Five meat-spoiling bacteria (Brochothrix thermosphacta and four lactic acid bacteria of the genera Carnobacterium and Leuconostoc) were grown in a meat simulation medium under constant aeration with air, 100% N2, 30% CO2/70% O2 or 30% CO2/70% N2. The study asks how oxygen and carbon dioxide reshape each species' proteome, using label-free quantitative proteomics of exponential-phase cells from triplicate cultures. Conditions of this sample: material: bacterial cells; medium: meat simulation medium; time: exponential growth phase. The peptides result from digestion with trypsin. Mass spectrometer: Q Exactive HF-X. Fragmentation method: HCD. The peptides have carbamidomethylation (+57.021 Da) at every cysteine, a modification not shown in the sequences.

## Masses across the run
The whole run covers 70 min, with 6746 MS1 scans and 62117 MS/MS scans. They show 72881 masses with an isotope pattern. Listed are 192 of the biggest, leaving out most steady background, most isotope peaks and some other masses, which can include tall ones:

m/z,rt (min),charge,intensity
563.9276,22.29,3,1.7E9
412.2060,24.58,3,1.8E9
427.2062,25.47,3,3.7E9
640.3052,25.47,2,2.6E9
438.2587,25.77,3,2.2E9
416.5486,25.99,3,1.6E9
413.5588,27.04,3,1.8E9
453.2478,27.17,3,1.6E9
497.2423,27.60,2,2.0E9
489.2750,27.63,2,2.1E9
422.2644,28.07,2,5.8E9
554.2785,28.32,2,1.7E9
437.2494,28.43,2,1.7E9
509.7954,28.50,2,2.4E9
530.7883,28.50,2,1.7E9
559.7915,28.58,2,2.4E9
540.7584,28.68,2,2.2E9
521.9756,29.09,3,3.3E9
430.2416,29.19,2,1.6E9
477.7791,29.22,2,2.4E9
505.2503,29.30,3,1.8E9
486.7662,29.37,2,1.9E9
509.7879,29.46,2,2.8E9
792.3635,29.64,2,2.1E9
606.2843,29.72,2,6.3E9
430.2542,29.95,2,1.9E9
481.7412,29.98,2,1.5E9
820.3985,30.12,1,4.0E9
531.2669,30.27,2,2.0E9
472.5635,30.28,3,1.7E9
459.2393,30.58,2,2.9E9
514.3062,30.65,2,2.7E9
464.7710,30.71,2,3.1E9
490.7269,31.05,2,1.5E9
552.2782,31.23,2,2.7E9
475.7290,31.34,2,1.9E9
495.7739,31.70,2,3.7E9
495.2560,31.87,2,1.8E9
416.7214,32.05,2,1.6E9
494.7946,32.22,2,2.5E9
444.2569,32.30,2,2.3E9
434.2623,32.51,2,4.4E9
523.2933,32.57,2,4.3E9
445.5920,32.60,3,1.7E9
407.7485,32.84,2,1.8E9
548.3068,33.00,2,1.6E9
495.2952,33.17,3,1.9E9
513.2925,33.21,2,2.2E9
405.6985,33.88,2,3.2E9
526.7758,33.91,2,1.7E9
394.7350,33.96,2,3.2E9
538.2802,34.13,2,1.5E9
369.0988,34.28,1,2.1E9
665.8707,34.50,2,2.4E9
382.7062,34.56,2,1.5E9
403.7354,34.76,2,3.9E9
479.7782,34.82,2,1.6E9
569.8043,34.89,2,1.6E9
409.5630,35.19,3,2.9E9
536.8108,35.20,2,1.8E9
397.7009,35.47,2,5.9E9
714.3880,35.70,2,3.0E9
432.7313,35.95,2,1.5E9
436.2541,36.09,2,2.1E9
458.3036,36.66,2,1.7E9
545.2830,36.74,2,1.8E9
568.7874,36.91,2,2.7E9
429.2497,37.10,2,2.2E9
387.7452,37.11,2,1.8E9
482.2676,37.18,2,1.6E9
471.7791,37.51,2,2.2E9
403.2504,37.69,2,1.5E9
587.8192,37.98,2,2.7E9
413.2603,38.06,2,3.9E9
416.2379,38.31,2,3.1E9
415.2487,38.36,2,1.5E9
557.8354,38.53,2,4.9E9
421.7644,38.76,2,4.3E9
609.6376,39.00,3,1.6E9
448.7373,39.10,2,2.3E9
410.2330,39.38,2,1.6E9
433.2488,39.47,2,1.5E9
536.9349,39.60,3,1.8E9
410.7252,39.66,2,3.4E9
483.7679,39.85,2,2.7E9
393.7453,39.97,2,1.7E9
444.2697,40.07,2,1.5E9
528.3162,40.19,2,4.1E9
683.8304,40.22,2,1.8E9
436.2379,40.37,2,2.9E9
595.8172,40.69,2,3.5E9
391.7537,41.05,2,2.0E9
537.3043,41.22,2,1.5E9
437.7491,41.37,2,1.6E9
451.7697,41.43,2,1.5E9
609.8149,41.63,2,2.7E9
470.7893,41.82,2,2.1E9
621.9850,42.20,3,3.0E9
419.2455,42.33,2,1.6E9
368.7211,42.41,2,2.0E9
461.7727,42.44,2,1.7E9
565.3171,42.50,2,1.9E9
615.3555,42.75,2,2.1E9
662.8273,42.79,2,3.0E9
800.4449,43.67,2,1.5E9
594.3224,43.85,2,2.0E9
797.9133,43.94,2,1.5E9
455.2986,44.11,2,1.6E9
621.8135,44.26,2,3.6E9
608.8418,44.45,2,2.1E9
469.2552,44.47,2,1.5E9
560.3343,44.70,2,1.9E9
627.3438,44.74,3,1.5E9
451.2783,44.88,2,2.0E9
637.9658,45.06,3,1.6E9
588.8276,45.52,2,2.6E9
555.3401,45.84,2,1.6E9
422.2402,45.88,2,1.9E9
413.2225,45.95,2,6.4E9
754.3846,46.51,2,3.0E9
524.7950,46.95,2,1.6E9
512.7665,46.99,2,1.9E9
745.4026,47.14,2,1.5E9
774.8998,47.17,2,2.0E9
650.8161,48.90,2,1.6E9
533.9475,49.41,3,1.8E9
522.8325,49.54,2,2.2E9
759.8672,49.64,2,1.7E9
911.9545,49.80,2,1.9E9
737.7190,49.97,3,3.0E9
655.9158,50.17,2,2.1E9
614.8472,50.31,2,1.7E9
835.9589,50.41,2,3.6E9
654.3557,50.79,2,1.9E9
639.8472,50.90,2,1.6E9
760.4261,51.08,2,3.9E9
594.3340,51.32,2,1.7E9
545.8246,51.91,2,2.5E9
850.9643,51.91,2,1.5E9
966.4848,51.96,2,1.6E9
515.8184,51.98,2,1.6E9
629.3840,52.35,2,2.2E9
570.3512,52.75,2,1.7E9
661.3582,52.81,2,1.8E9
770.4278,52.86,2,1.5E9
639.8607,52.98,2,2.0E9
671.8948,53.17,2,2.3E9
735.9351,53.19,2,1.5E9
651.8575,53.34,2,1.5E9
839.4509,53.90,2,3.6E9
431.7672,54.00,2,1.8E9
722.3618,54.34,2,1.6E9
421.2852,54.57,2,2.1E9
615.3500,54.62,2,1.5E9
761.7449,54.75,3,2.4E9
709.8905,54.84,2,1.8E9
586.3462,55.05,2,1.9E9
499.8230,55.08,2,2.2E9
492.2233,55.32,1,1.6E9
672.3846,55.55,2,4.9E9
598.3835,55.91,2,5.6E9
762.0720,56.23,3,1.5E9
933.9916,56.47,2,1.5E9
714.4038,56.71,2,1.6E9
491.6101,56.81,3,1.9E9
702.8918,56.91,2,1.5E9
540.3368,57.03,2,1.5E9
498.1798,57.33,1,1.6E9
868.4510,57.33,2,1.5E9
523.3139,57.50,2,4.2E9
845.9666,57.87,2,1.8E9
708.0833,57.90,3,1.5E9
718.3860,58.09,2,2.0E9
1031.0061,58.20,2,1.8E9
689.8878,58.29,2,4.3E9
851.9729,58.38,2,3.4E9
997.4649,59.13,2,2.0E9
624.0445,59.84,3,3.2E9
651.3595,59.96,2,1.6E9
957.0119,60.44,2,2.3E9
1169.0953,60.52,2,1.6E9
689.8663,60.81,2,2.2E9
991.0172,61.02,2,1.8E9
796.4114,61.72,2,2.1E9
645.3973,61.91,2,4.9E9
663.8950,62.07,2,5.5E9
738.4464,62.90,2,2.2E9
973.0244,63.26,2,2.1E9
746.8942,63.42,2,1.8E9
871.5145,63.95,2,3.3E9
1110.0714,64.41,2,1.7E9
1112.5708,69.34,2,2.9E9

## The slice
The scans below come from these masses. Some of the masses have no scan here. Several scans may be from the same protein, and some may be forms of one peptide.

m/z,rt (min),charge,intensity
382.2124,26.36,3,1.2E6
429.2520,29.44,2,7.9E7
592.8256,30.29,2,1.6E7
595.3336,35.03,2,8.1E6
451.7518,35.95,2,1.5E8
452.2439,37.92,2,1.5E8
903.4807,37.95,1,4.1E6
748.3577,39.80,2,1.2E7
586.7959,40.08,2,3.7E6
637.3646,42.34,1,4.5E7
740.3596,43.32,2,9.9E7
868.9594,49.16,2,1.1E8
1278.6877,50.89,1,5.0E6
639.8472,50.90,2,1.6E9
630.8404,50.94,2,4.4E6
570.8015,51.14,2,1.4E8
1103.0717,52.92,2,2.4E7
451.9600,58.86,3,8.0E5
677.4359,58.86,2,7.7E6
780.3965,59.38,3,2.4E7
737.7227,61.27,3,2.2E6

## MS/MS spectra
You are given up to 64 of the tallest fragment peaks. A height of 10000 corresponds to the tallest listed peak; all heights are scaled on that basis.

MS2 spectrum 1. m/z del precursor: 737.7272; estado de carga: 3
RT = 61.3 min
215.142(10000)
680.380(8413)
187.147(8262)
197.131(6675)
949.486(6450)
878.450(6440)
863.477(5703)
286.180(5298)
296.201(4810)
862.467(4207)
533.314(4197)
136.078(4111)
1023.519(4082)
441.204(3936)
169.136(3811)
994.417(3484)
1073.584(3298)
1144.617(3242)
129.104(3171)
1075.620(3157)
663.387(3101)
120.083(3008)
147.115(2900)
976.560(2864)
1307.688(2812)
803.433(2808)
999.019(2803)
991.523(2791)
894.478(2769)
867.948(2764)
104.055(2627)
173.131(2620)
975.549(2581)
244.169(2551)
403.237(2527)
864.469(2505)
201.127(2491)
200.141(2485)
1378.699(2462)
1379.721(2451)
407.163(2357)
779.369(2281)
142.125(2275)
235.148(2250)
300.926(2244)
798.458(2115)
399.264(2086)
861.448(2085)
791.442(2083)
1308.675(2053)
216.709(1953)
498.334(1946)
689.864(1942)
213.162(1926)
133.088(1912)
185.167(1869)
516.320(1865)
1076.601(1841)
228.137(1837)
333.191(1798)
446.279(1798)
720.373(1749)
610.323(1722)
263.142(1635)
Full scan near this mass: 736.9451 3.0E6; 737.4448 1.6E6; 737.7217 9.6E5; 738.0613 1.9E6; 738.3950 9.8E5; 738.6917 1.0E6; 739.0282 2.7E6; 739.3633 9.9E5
Proposed peptide: LTVYENIAYAMEVVEKNPK
How sure: almost certain, 99%
Alternative assignments: none found
Protein: Cell division ATP-binding protein FtsE (ftsE, A0A2R7ZY26)
Matched peaks: b2 = 215.14 | a2 = 187.15 | b2-H2O = 197.13 | y16++ = 949.49 | b3-H2O = 296.20 | imm. Y = 136.08 | y9 = 1073.58 | y10 = 1144.62 | y1-H2O = 129.10 | y1 = 147.12 | y11 = 1307.69 | y14++ = 803.43 | y17++ = 999.02 | y15++ = 867.95 | imm. M = 104.06 | y2 = 244.17 | internal YEN = 407.16 | y4-NH3++ = 235.15 | y12++ = 689.86 | b6 = 720.37

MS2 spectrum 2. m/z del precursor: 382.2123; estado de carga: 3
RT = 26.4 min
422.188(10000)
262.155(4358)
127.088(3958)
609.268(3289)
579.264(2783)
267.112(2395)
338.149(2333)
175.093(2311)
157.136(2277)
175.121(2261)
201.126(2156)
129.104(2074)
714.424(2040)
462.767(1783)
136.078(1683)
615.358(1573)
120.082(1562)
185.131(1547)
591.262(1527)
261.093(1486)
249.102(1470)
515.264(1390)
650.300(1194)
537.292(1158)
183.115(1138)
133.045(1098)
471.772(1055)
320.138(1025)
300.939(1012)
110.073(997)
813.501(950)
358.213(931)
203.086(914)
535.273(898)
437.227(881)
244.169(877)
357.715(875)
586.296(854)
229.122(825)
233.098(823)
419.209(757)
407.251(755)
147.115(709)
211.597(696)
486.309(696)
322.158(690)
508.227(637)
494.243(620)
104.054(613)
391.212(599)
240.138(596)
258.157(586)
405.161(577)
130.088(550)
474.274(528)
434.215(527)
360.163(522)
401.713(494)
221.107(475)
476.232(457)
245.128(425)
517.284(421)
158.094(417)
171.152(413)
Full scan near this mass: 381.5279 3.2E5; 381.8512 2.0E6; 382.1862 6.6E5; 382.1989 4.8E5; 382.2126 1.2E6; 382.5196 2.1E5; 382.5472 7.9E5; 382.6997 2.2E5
Proposed peptide: AMEVVEKNPK
How sure: almost certain, 99%
Alternative assignments: none found
Protein: Cell division ATP-binding protein FtsE (ftsE, A0A2R7ZY26)
Matched peaks: a2 = 175.09 | y1-H2O = 129.10 | y6 = 714.42 | y8-H2O++ = 462.77 | y5 = 615.36 | y9++ = 537.29 | y8++ = 471.77 | y7 = 813.50 | y3 = 358.21 | b2 = 203.09 | y2 = 244.17 | y6++ = 357.72 | y7++ = 407.25 | y1 = 147.12 | y4 = 486.31 | imm. M = 104.05 | y1-NH3 = 130.09

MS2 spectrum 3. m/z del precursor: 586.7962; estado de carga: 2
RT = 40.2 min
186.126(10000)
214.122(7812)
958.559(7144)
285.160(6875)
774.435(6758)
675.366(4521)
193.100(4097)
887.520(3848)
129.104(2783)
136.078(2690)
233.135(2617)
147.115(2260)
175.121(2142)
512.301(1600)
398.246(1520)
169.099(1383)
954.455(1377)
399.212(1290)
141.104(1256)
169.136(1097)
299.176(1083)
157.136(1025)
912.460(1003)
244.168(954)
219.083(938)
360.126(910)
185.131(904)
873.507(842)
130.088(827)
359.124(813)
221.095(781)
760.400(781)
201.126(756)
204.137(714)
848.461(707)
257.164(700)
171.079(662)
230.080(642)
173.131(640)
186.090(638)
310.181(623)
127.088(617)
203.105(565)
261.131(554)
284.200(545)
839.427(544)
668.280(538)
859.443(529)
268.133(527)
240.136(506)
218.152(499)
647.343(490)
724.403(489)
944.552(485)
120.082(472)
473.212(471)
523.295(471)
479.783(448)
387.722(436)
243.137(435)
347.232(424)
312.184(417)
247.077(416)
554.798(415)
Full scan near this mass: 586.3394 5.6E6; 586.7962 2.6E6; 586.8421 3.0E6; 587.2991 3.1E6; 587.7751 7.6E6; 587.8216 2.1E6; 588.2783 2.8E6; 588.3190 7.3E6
Proposed peptide: M(ox)IEM(ox)LNVYK
How sure: highly likely, 90%
Alternative assignments: none found
Protein: Cell division ATP-binding protein FtsE (ftsE, A0A2R7ZY26)
Matched peaks: y1-H2O = 129.10 | imm. Y = 136.08 | a2 = 233.14 | y1 = 147.12 | y7 = 912.46 | y1-NH3 = 130.09 | y7-CH4SO = 848.46 | y2 = 310.18 | b2 = 261.13 | b4-CH4SO = 473.21 | y4 = 523.30 | precursor-CH4SO++ = 554.80
Probable second peptide in the scan: NVAIVYISHR (2+), giving y1 = 175.12 | b2 = 214.12 | b3 = 285.16 | y2 = 312.18 | b4 = 398.25 | y4 = 512.30 | y5 = 675.37 | y6 = 774.44 | y7 = 887.52 | y8 = 958.56

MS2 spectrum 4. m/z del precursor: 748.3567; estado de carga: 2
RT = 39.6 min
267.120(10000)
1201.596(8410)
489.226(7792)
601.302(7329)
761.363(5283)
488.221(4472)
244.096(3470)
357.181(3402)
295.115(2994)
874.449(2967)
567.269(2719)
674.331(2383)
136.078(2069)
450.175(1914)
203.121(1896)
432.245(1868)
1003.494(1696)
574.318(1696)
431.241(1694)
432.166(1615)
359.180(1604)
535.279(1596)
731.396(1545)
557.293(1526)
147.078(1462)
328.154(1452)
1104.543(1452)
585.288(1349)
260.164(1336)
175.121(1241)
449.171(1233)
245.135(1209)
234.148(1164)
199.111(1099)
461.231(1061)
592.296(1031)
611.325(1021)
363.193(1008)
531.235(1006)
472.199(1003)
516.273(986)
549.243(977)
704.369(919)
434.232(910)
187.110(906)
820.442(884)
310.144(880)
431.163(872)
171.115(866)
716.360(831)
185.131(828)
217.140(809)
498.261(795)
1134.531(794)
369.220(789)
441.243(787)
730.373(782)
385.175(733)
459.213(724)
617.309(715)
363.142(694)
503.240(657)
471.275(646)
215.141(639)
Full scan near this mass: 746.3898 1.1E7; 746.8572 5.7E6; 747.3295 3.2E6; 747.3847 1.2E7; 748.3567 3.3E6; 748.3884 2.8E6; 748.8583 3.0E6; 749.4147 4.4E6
Proposed peptide: M(ox)FPTELSGGEQQR
How sure: almost certain, 99%
Alternative assignments: none found
Protein: Cell division ATP-binding protein FtsE (ftsE, A0A2R7ZY26)
Matched peaks: a2 = 267.12 | y11 = 1201.60 | y11++ = 601.30 | y7 = 761.36 | internal GGE = 244.10 | b2 = 295.12 | y8 = 874.45 | y6 = 674.33 | y9 = 1003.49 | y3 = 431.24 | internal PTE = 328.15 | y10 = 1104.54 | y1 = 175.12 | y11-H2O++ = 592.30 | internal PTE-H2O = 310.14 | precursor-CH4SO++ = 716.36 | internal PTEL = 441.24 | y5 = 617.31

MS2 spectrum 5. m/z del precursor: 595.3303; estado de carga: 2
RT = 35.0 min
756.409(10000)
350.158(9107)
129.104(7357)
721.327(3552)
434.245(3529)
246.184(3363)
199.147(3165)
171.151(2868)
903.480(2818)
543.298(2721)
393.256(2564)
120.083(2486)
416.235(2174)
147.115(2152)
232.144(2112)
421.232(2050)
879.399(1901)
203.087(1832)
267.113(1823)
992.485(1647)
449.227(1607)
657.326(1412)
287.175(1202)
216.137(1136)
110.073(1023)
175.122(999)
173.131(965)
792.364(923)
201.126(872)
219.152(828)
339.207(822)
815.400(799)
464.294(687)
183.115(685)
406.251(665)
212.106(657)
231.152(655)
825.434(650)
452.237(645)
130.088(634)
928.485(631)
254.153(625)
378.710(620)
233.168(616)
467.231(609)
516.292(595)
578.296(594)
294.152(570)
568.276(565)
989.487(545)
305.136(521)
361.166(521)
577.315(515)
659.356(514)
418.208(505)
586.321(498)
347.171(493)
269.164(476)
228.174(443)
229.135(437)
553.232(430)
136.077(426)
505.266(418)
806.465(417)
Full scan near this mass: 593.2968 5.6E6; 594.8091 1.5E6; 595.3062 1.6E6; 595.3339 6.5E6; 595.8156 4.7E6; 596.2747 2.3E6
Proposed peptide: ASKFPLQAN(deam)GR
How sure: almost certain, 98%
Alternative assignments: none found
Protein: Dihydrolipoyl dehydrogenase (lpdA, A0A7Z8G4T7)
Matched peaks: y7 = 756.41 | b4 = 434.25 | y8 = 903.48 | imm. F = 120.08 | b4-H2O = 416.24 | y2 = 232.14 | b3 = 287.18 | y1 = 175.12 | internal PLQ = 339.21 | a4 = 406.25 | y7++ = 378.71 | y9++ = 516.29 | y6 = 659.36 | y4 = 418.21 | precursor-H2O++ = 586.32 | y3 = 347.17 | b3-H2O = 269.16

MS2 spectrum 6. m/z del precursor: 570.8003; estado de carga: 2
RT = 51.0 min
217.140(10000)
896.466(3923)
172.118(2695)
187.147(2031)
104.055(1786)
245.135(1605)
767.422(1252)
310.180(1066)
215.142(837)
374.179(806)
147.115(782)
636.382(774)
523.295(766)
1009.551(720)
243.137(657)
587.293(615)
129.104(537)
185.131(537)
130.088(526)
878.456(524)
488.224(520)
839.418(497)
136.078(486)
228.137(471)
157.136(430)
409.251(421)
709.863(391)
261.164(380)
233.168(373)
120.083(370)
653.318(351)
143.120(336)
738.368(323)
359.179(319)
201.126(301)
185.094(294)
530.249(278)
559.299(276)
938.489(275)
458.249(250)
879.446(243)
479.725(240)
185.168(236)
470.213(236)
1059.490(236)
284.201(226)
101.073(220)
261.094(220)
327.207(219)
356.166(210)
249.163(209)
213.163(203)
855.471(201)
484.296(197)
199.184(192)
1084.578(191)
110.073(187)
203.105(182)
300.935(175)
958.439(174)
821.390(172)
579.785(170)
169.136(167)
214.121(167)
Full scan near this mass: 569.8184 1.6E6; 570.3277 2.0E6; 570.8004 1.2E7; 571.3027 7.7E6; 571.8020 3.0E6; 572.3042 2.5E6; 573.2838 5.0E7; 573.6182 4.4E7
Relative to scan 3, this peptide measures about 31.99 Da lighter. The peaks in common include that scan's y1, y2 and y4.
Proposed peptide: MIEMLNVYK
How sure: almost certain, 99%
Alternative assignments: none found
Protein: Cell division ATP-binding protein FtsE (ftsE, A0A2R7ZY26)
Matched peaks: a2 = 217.14 | y7 = 896.47 | imm. M = 104.06 | b2 = 245.14 | y6 = 767.42 | y2 = 310.18 | internal IE-CO = 215.14 | b3 = 374.18 | y1 = 147.12 | y5 = 636.38 | y4 = 523.30 | y8 = 1009.55 | internal IE = 243.14 | y1-H2O = 129.10 | y1-NH3 = 130.09 | y7-H2O = 878.46 | internal EMLN = 488.22 | imm. Y = 136.08 | internal LN = 228.14 | y3 = 409.25 | internal MLN = 359.18 | internal MLNV = 458.25 | y7-NH3 = 879.45 | internal EM = 261.09 | internal LNV = 327.21 | b3-H2O = 356.17 | internal NV = 214.12

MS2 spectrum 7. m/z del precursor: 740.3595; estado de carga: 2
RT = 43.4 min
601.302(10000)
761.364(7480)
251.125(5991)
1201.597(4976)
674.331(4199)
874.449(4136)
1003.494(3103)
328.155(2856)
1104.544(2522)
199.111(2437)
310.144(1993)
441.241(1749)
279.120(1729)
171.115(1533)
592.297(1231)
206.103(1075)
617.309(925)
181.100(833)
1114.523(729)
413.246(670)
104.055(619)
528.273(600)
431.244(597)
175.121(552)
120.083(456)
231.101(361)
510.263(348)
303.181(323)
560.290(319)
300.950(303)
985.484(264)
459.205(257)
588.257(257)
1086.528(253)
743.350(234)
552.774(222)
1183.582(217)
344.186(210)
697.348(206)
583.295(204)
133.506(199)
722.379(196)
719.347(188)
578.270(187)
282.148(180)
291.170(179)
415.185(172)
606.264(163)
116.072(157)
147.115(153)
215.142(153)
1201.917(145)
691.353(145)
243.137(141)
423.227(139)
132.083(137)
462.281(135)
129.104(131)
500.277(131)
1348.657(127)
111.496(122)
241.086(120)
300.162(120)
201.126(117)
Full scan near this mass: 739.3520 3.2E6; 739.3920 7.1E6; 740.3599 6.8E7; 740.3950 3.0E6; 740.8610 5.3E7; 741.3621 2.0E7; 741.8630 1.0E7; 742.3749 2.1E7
Compared with scan 4, this peptide measures about 15.99 Da lighter. Recurring here: scan 4's y5, y6, y7, y8, y9, y10, y11 and y11++. Shifted by that mass: that scan's b2 to 279.12.
Proposed peptide: MFPTELSGGEQQR
How sure: almost certain, 99%
Alternative assignments: none found
Protein: Cell division ATP-binding protein FtsE (ftsE, A0A2R7ZY26)
Matched peaks: y11++ = 601.30 | y7 = 761.36 | a2 = 251.13 | y11 = 1201.60 | y6 = 674.33 | y8 = 874.45 | y9 = 1003.49 | internal PTE = 328.16 | y10 = 1104.54 | internal PT = 199.11 | internal PTE-H2O = 310.14 | internal PTEL = 441.24 | b2 = 279.12 | internal PT-CO = 171.12 | y11-H2O++ = 592.30 | y5 = 617.31 | internal PT-H2O = 181.10 | imm. M = 104.06 | internal PTELS = 528.27 | y3 = 431.24 | y1 = 175.12 | imm. F = 120.08 | internal TE = 231.10 | y2 = 303.18 | y4 = 560.29 | y9-H2O = 985.48 | b5-H2O = 588.26 | y10-H2O = 1086.53 | y7-H2O = 743.35 | y10++ = 552.77 | y11-H2O = 1183.58 | internal TEL = 344.19 | b6 = 719.35 | a5 = 578.27 | b5 = 606.26 | internal EL-CO = 215.14 | a6 = 691.35 | internal EL = 243.14 | y12 = 1348.66 | internal LS = 201.13

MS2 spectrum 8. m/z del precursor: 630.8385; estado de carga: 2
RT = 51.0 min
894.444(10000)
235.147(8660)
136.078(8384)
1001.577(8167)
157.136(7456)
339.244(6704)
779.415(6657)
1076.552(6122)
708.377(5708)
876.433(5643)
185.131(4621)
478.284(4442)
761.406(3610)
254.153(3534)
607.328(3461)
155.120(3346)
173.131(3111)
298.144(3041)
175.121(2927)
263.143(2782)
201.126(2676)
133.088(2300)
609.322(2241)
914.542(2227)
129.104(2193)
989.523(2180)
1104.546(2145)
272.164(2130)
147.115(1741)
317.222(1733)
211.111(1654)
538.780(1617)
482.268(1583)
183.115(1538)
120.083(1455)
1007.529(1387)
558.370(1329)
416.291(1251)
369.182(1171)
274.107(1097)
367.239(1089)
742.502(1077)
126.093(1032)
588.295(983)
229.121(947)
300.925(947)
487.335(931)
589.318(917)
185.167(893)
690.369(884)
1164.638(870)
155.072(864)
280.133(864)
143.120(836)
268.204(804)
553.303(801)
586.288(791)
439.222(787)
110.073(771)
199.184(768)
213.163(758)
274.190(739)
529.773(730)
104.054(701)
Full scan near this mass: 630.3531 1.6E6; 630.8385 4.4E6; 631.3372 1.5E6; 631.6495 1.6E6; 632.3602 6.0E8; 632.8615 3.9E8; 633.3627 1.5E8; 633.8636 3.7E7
Proposed peptide: ALSLD(-h2o)ATEGFVR
How sure: highly likely, 85%
Alternative assignments: none of these (less likely, 15%)
Protein: Dihydrolipoyl dehydrogenase (lpdA, A0A7Z8G4T7)
Matched peaks: a2 = 157.14 | y7 = 779.42 | y10 = 1076.55 | y6 = 708.38 | y8 = 876.43 | b2 = 185.13 | y4 = 478.28 | y7-H2O = 761.41 | b3-H2O = 254.15 | y5 = 607.33 | internal LS-CO = 173.13 | internal SLD(-h2o) = 298.14 | y1 = 175.12 | internal LS = 201.13 | y9 = 989.52 | b3 = 272.16 | internal LD(-h2o) = 211.11 | y10++ = 538.78 | b5 = 482.27 | internal LD(-h2o)-CO = 183.12 | imm. F = 120.08 | internal SLD(-h2o)A = 369.18 | b4-H2O = 367.24 | y5-H2O = 589.32 | y6-H2O = 690.37 | internal SLD(-h2o)-H2O = 280.13 | b6 = 553.30 | y2 = 274.19 | y10-H2O++ = 529.77

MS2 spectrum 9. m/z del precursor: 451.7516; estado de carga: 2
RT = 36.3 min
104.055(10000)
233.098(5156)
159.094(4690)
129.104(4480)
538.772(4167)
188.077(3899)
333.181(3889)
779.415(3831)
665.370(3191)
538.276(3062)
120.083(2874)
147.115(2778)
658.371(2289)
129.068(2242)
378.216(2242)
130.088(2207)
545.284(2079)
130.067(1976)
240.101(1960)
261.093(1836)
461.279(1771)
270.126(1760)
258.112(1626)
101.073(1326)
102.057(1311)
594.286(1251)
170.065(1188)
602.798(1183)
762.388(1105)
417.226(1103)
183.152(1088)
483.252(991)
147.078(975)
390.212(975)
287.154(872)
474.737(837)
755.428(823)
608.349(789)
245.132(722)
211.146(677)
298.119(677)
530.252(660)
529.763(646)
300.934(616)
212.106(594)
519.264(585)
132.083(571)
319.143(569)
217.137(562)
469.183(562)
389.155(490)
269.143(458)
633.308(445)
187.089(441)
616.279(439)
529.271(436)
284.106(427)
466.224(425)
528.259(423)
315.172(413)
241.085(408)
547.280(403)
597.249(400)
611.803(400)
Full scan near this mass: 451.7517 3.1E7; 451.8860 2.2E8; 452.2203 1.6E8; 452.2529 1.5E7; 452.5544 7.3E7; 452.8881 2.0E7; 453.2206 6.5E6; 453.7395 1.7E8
Proposed peptide: FPLQANGR
How sure: more likely than not, 75%
Alternative assignments: none of these (less likely, 25%)
Protein: Dihydrolipoyl dehydrogenase (lpdA, A0A7Z8G4T7), if the peptide is right
Matched peaks: imm. F = 120.08 | y6 = 658.37 | y7++ = 378.22 | y5 = 545.28 | imm. Q = 101.07 | y4 = 417.23 | y7 = 755.43 | b2 = 245.13 | a2 = 217.14 | y5-NH3 = 528.26

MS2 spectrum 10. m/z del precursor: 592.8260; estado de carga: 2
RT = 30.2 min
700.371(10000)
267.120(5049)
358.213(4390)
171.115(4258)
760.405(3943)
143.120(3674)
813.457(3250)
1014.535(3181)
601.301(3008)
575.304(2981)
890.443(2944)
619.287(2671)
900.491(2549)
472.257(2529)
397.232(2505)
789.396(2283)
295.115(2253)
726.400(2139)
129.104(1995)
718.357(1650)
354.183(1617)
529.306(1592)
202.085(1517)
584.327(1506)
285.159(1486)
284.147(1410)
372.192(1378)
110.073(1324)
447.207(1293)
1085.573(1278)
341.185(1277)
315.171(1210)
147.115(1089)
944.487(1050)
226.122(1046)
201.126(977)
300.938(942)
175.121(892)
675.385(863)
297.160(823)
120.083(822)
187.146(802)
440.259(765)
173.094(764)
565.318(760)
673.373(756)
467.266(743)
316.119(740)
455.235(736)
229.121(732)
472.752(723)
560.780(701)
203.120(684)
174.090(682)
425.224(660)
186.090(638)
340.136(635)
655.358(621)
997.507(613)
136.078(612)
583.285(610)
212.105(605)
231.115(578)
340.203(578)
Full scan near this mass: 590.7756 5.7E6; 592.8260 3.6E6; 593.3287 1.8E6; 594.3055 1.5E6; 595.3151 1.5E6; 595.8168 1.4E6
Proposed peptide: unknown

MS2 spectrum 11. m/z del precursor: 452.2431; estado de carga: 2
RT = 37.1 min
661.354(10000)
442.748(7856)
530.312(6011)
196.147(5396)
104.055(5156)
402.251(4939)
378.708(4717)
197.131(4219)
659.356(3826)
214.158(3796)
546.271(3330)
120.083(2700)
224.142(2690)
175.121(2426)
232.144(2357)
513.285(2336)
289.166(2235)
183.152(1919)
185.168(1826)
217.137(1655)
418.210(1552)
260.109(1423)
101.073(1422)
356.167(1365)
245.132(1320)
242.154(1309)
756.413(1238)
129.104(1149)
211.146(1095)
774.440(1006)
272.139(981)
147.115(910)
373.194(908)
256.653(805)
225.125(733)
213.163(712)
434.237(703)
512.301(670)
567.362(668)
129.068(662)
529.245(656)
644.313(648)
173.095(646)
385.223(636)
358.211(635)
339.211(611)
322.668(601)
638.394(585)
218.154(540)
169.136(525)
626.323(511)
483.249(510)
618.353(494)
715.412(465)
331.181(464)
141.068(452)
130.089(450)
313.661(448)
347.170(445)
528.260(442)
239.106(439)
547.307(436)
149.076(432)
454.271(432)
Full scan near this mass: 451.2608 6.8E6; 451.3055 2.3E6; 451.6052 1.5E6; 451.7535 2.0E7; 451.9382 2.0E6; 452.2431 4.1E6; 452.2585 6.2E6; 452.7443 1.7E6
Against scan 5, this peptide measures about 286.17 Da lighter. Shared peaks include that scan's y1, y2, y3, y4, y6, y7 and y7++.
Proposed peptide: FPLQAN(deam)GR
How sure: almost certain, 99%
Alternative assignments: none found
Protein: Dihydrolipoyl dehydrogenase (lpdA, A0A7Z8G4T7)
Matched peaks: y7++ = 378.71 | y6 = 659.36 | y5 = 546.27 | imm. F = 120.08 | y1 = 175.12 | y2 = 232.14 | a2 = 217.14 | y4 = 418.21 | imm. Q = 101.07 | b2 = 245.13 | y7 = 756.41 | y5-NH3 = 529.25 | y3 = 347.17

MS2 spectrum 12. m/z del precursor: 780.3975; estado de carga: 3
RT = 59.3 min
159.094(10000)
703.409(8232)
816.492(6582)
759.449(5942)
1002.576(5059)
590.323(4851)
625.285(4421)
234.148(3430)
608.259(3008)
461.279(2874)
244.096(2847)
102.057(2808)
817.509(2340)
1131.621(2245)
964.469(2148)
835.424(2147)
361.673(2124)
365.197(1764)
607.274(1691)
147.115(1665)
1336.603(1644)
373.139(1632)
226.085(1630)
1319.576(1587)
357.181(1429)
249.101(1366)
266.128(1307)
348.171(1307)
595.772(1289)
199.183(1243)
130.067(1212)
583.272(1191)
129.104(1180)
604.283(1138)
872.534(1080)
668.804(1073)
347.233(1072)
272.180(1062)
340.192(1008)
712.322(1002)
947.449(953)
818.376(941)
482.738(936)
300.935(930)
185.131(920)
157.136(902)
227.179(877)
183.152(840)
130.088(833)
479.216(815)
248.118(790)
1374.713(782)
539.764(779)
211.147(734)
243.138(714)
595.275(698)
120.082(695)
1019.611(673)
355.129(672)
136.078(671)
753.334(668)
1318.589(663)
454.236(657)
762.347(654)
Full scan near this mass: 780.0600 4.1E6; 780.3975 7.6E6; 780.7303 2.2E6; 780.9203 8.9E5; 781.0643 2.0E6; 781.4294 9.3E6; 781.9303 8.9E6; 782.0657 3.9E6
Proposed peptide: no confident match

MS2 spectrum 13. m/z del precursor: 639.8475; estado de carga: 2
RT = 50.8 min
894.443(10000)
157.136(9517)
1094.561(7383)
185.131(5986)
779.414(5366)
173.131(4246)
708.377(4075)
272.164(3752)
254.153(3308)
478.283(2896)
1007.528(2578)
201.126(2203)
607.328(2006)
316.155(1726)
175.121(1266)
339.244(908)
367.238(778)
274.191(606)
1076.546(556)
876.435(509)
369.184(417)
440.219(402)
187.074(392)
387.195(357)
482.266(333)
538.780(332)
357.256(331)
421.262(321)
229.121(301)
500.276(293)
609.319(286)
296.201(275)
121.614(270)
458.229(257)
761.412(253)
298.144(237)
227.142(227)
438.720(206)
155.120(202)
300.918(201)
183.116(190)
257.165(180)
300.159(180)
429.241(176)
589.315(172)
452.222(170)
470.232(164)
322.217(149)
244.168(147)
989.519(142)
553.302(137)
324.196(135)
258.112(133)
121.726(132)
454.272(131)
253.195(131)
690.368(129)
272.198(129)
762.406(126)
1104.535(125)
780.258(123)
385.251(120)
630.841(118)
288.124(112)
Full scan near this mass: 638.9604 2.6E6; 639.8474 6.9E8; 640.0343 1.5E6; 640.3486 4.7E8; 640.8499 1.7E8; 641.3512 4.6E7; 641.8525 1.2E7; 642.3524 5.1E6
Compared with scan 8, this peptide measures about 18.02 Da heavier. Shared peaks include that scan's b2, b3, y1, y2, y4, y5, y6 and y7. Moved by the same mass: scan 8's b5 to 500.28, y8 to 894.44, y9 to 1007.53, y10 to 1094.56.
Proposed peptide: ALSLDATEGFVR
How sure: almost certain, 99%
Alternative assignments: none found
Protein: Dihydrolipoyl dehydrogenase (lpdA, A0A7Z8G4T7)
Matched peaks: y8 = 894.44 | a2 = 157.14 | y10 = 1094.56 | b2 = 185.13 | y7 = 779.41 | internal LS-CO = 173.13 | y6 = 708.38 | b3 = 272.16 | b3-H2O = 254.15 | y4 = 478.28 | y9 = 1007.53 | internal LS = 201.13 | y5 = 607.33 | internal SLD = 316.16 | y1 = 175.12 | b4-H2O = 367.24 | y2 = 274.19 | y10-H2O = 1076.55 | y8-H2O = 876.44 | internal DA = 187.07 | internal SLDA = 387.20 | b5-H2O = 482.27 | y10-H2O++ = 538.78 | a4 = 357.26 | y3 = 421.26 | internal LD = 229.12 | b5 = 500.28 | internal SLD-H2O = 298.14 | y8-H2O++ = 438.72 | internal LS-H2O = 183.12 | y2-NH3 = 257.17 | internal LDA = 300.16 | internal LSLD = 429.24 | y5-H2O = 589.32 | a3 = 244.17 | y9-H2O = 989.52 | b6-H2O = 553.30 | y6-H2O = 690.37 | b4 = 385.25 | precursor-H2O++ = 630.84 | internal DAT = 288.12

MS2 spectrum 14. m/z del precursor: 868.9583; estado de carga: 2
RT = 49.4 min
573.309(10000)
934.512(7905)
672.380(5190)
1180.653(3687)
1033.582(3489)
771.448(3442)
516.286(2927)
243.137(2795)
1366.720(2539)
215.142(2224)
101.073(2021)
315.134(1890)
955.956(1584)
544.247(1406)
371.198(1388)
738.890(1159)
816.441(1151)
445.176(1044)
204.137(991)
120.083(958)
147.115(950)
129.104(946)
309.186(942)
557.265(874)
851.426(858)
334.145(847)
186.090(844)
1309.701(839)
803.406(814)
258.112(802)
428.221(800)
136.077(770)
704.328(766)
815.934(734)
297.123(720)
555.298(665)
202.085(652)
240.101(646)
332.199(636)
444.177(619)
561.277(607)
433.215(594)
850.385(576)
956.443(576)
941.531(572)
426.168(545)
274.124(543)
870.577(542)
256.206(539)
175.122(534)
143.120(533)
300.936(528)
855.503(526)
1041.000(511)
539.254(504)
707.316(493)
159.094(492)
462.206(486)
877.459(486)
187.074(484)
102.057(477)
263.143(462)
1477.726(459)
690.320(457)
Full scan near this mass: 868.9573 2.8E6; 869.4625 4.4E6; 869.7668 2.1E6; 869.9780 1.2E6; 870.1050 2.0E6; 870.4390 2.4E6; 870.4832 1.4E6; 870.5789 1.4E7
Proposed peptide: IEQGEFVYVVGPSGAGK
How sure: almost certain, 99%
Alternative assignments: none found
Protein: Cell division ATP-binding protein FtsE (ftsE, A0A2R7ZY26)
Matched peaks: y7 = 573.31 | y10 = 934.51 | y8 = 672.38 | y12 = 1180.65 | y11 = 1033.58 | y9 = 771.45 | y6 = 516.29 | b2 = 243.14 | y14 = 1366.72 | a2 = 215.14 | imm. Q = 101.07 | internal EQG = 315.13 | b3 = 371.20 | y15-H2O++ = 738.89 | y2 = 204.14 | imm. F = 120.08 | y1 = 147.12 | y1-H2O = 129.10 | b5 = 557.27 | internal GEF = 334.15 | internal QG = 186.09 | y13 = 1309.70 | b7 = 803.41 | internal EQ = 258.11 | b4 = 428.22 | imm. Y = 136.08 | internal EQG-H2O = 297.12 | y7-H2O = 555.30 | internal EQ-H2O = 240.10 | y4 = 332.20 | internal EQGE = 444.18 | internal GEFV = 433.22 | b5-H2O = 539.25 | internal QGEF = 462.21 | internal GE = 187.07 | imm. E = 102.06 | internal VY = 263.14

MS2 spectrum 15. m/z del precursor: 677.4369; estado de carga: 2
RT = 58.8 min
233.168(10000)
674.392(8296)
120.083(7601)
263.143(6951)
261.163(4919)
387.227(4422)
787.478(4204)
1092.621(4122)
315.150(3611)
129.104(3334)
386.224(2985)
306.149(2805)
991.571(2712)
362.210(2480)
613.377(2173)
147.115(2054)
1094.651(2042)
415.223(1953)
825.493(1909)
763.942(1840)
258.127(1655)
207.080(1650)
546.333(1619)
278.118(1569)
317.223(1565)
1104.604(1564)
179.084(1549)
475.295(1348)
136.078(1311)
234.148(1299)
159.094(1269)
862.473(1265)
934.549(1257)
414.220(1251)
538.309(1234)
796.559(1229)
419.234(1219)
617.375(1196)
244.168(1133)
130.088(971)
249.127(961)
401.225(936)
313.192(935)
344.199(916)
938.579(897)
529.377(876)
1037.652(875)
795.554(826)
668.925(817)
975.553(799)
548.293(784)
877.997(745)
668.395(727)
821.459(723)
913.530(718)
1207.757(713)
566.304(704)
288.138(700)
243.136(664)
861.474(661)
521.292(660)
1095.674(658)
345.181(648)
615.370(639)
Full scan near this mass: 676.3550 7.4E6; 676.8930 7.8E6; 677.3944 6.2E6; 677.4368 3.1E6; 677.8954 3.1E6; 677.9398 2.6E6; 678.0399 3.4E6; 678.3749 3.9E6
Proposed peptide: RVLEVLDLVGLK
How sure: highly likely, 90%
Alternative assignments: none found
Protein: Cell division ATP-binding protein FtsE (ftsE, A0A2R7ZY26)
Matched peaks: y1-H2O = 129.10 | y1 = 147.12 | b7 = 825.49 | y3 = 317.22 | y1-NH3 = 130.09 | b8 = 938.58 | y5 = 529.38 | b9 = 1037.65 | precursor-NH3++ = 668.93 | b11 = 1207.76
Probable second peptide in the scan: LFTGFIGAALQSK (2+), giving y2 = 234.15 | b2 = 261.16 | b3 = 362.21 | b4 = 419.23 | y4 = 475.30 | y5 = 546.33 | b5 = 566.30 | y7 = 674.39 | y8 = 787.48 | y9 = 934.55 | b10 = 991.57 | y11 = 1092.62

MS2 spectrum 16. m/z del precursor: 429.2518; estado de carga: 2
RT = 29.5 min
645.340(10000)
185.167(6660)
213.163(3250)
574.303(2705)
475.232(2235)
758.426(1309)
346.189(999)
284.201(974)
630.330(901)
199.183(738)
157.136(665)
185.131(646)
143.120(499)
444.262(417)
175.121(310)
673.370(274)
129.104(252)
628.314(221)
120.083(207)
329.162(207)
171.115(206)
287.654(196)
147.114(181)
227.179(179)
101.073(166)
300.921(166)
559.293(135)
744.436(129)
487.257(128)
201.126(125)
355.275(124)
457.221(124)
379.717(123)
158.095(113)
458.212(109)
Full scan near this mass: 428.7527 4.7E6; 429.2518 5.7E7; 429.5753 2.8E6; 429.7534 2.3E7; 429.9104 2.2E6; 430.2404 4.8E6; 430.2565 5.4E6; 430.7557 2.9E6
Proposed peptide: VLAVENGR
How sure: almost certain, 99%
Alternative assignments: none found
Protein: Cell division ATP-binding protein FtsE (ftsE, A0A2R7ZY26)
Matched peaks: y6 = 645.34 | a2 = 185.17 | b2 = 213.16 | y5 = 574.30 | y4 = 475.23 | y7 = 758.43 | y3 = 346.19 | b3 = 284.20 | internal LA-CO = 157.14 | internal LA = 185.13 | internal AV-CO = 143.12 | y1 = 175.12 | y6-NH3 = 628.31 | y3-NH3 = 329.16 | internal AV = 171.12 | y5++ = 287.65 | y4-H2O = 457.22 | y7++ = 379.72 | y1-NH3 = 158.10

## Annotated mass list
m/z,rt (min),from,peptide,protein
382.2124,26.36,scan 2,AMEVVEKNPK,ftsE
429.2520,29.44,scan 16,VLAVENGR,ftsE
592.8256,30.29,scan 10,no label,-
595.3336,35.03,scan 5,ASKFPLQAN(deam)GR,lpdA
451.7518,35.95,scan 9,FPLQANGR (uncertain),"lpdA, if the peptide is right"
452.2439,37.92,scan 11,FPLQAN(deam)GR,lpdA
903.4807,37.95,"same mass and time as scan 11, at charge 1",FPLQAN(deam)GR,lpdA
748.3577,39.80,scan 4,M(ox)FPTELSGGEQQR,ftsE
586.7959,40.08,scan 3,M(ox)IEM(ox)LNVYK,ftsE
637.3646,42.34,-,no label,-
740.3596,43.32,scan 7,MFPTELSGGEQQR,ftsE
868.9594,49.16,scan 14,IEQGEFVYVVGPSGAGK,ftsE
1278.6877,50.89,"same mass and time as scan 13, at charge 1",ALSLDATEGFVR,lpdA
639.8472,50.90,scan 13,ALSLDATEGFVR,lpdA
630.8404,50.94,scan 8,ALSLD(-h2o)ATEGFVR,lpdA
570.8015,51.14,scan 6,MIEMLNVYK,ftsE
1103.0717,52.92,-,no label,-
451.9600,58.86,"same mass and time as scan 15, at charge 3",RVLEVLDLVGLK,ftsE
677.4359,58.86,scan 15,RVLEVLDLVGLK,ftsE
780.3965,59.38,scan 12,no label,-
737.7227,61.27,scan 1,LTVYENIAYAMEVVEKNPK,ftsE

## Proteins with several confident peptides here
- Scans 1, 2, 3, 4, 6, 7, 14, 15 and 16: 7 peptides of Cell division ATP-binding protein FtsE (ftsE, A0A2R7ZY26). These scans cover residues 1-9, 25-41, 94-112, 117-128, 133-145 and 207-214 of its 228 residues.
- Scans 5, 8, 11 and 13: 3 peptides of Dihydrolipoyl dehydrogenase (lpdA, A0A7Z8G4T7). These scans cover residues 378-400 of its 468 residues. Scan 9 may belong here too.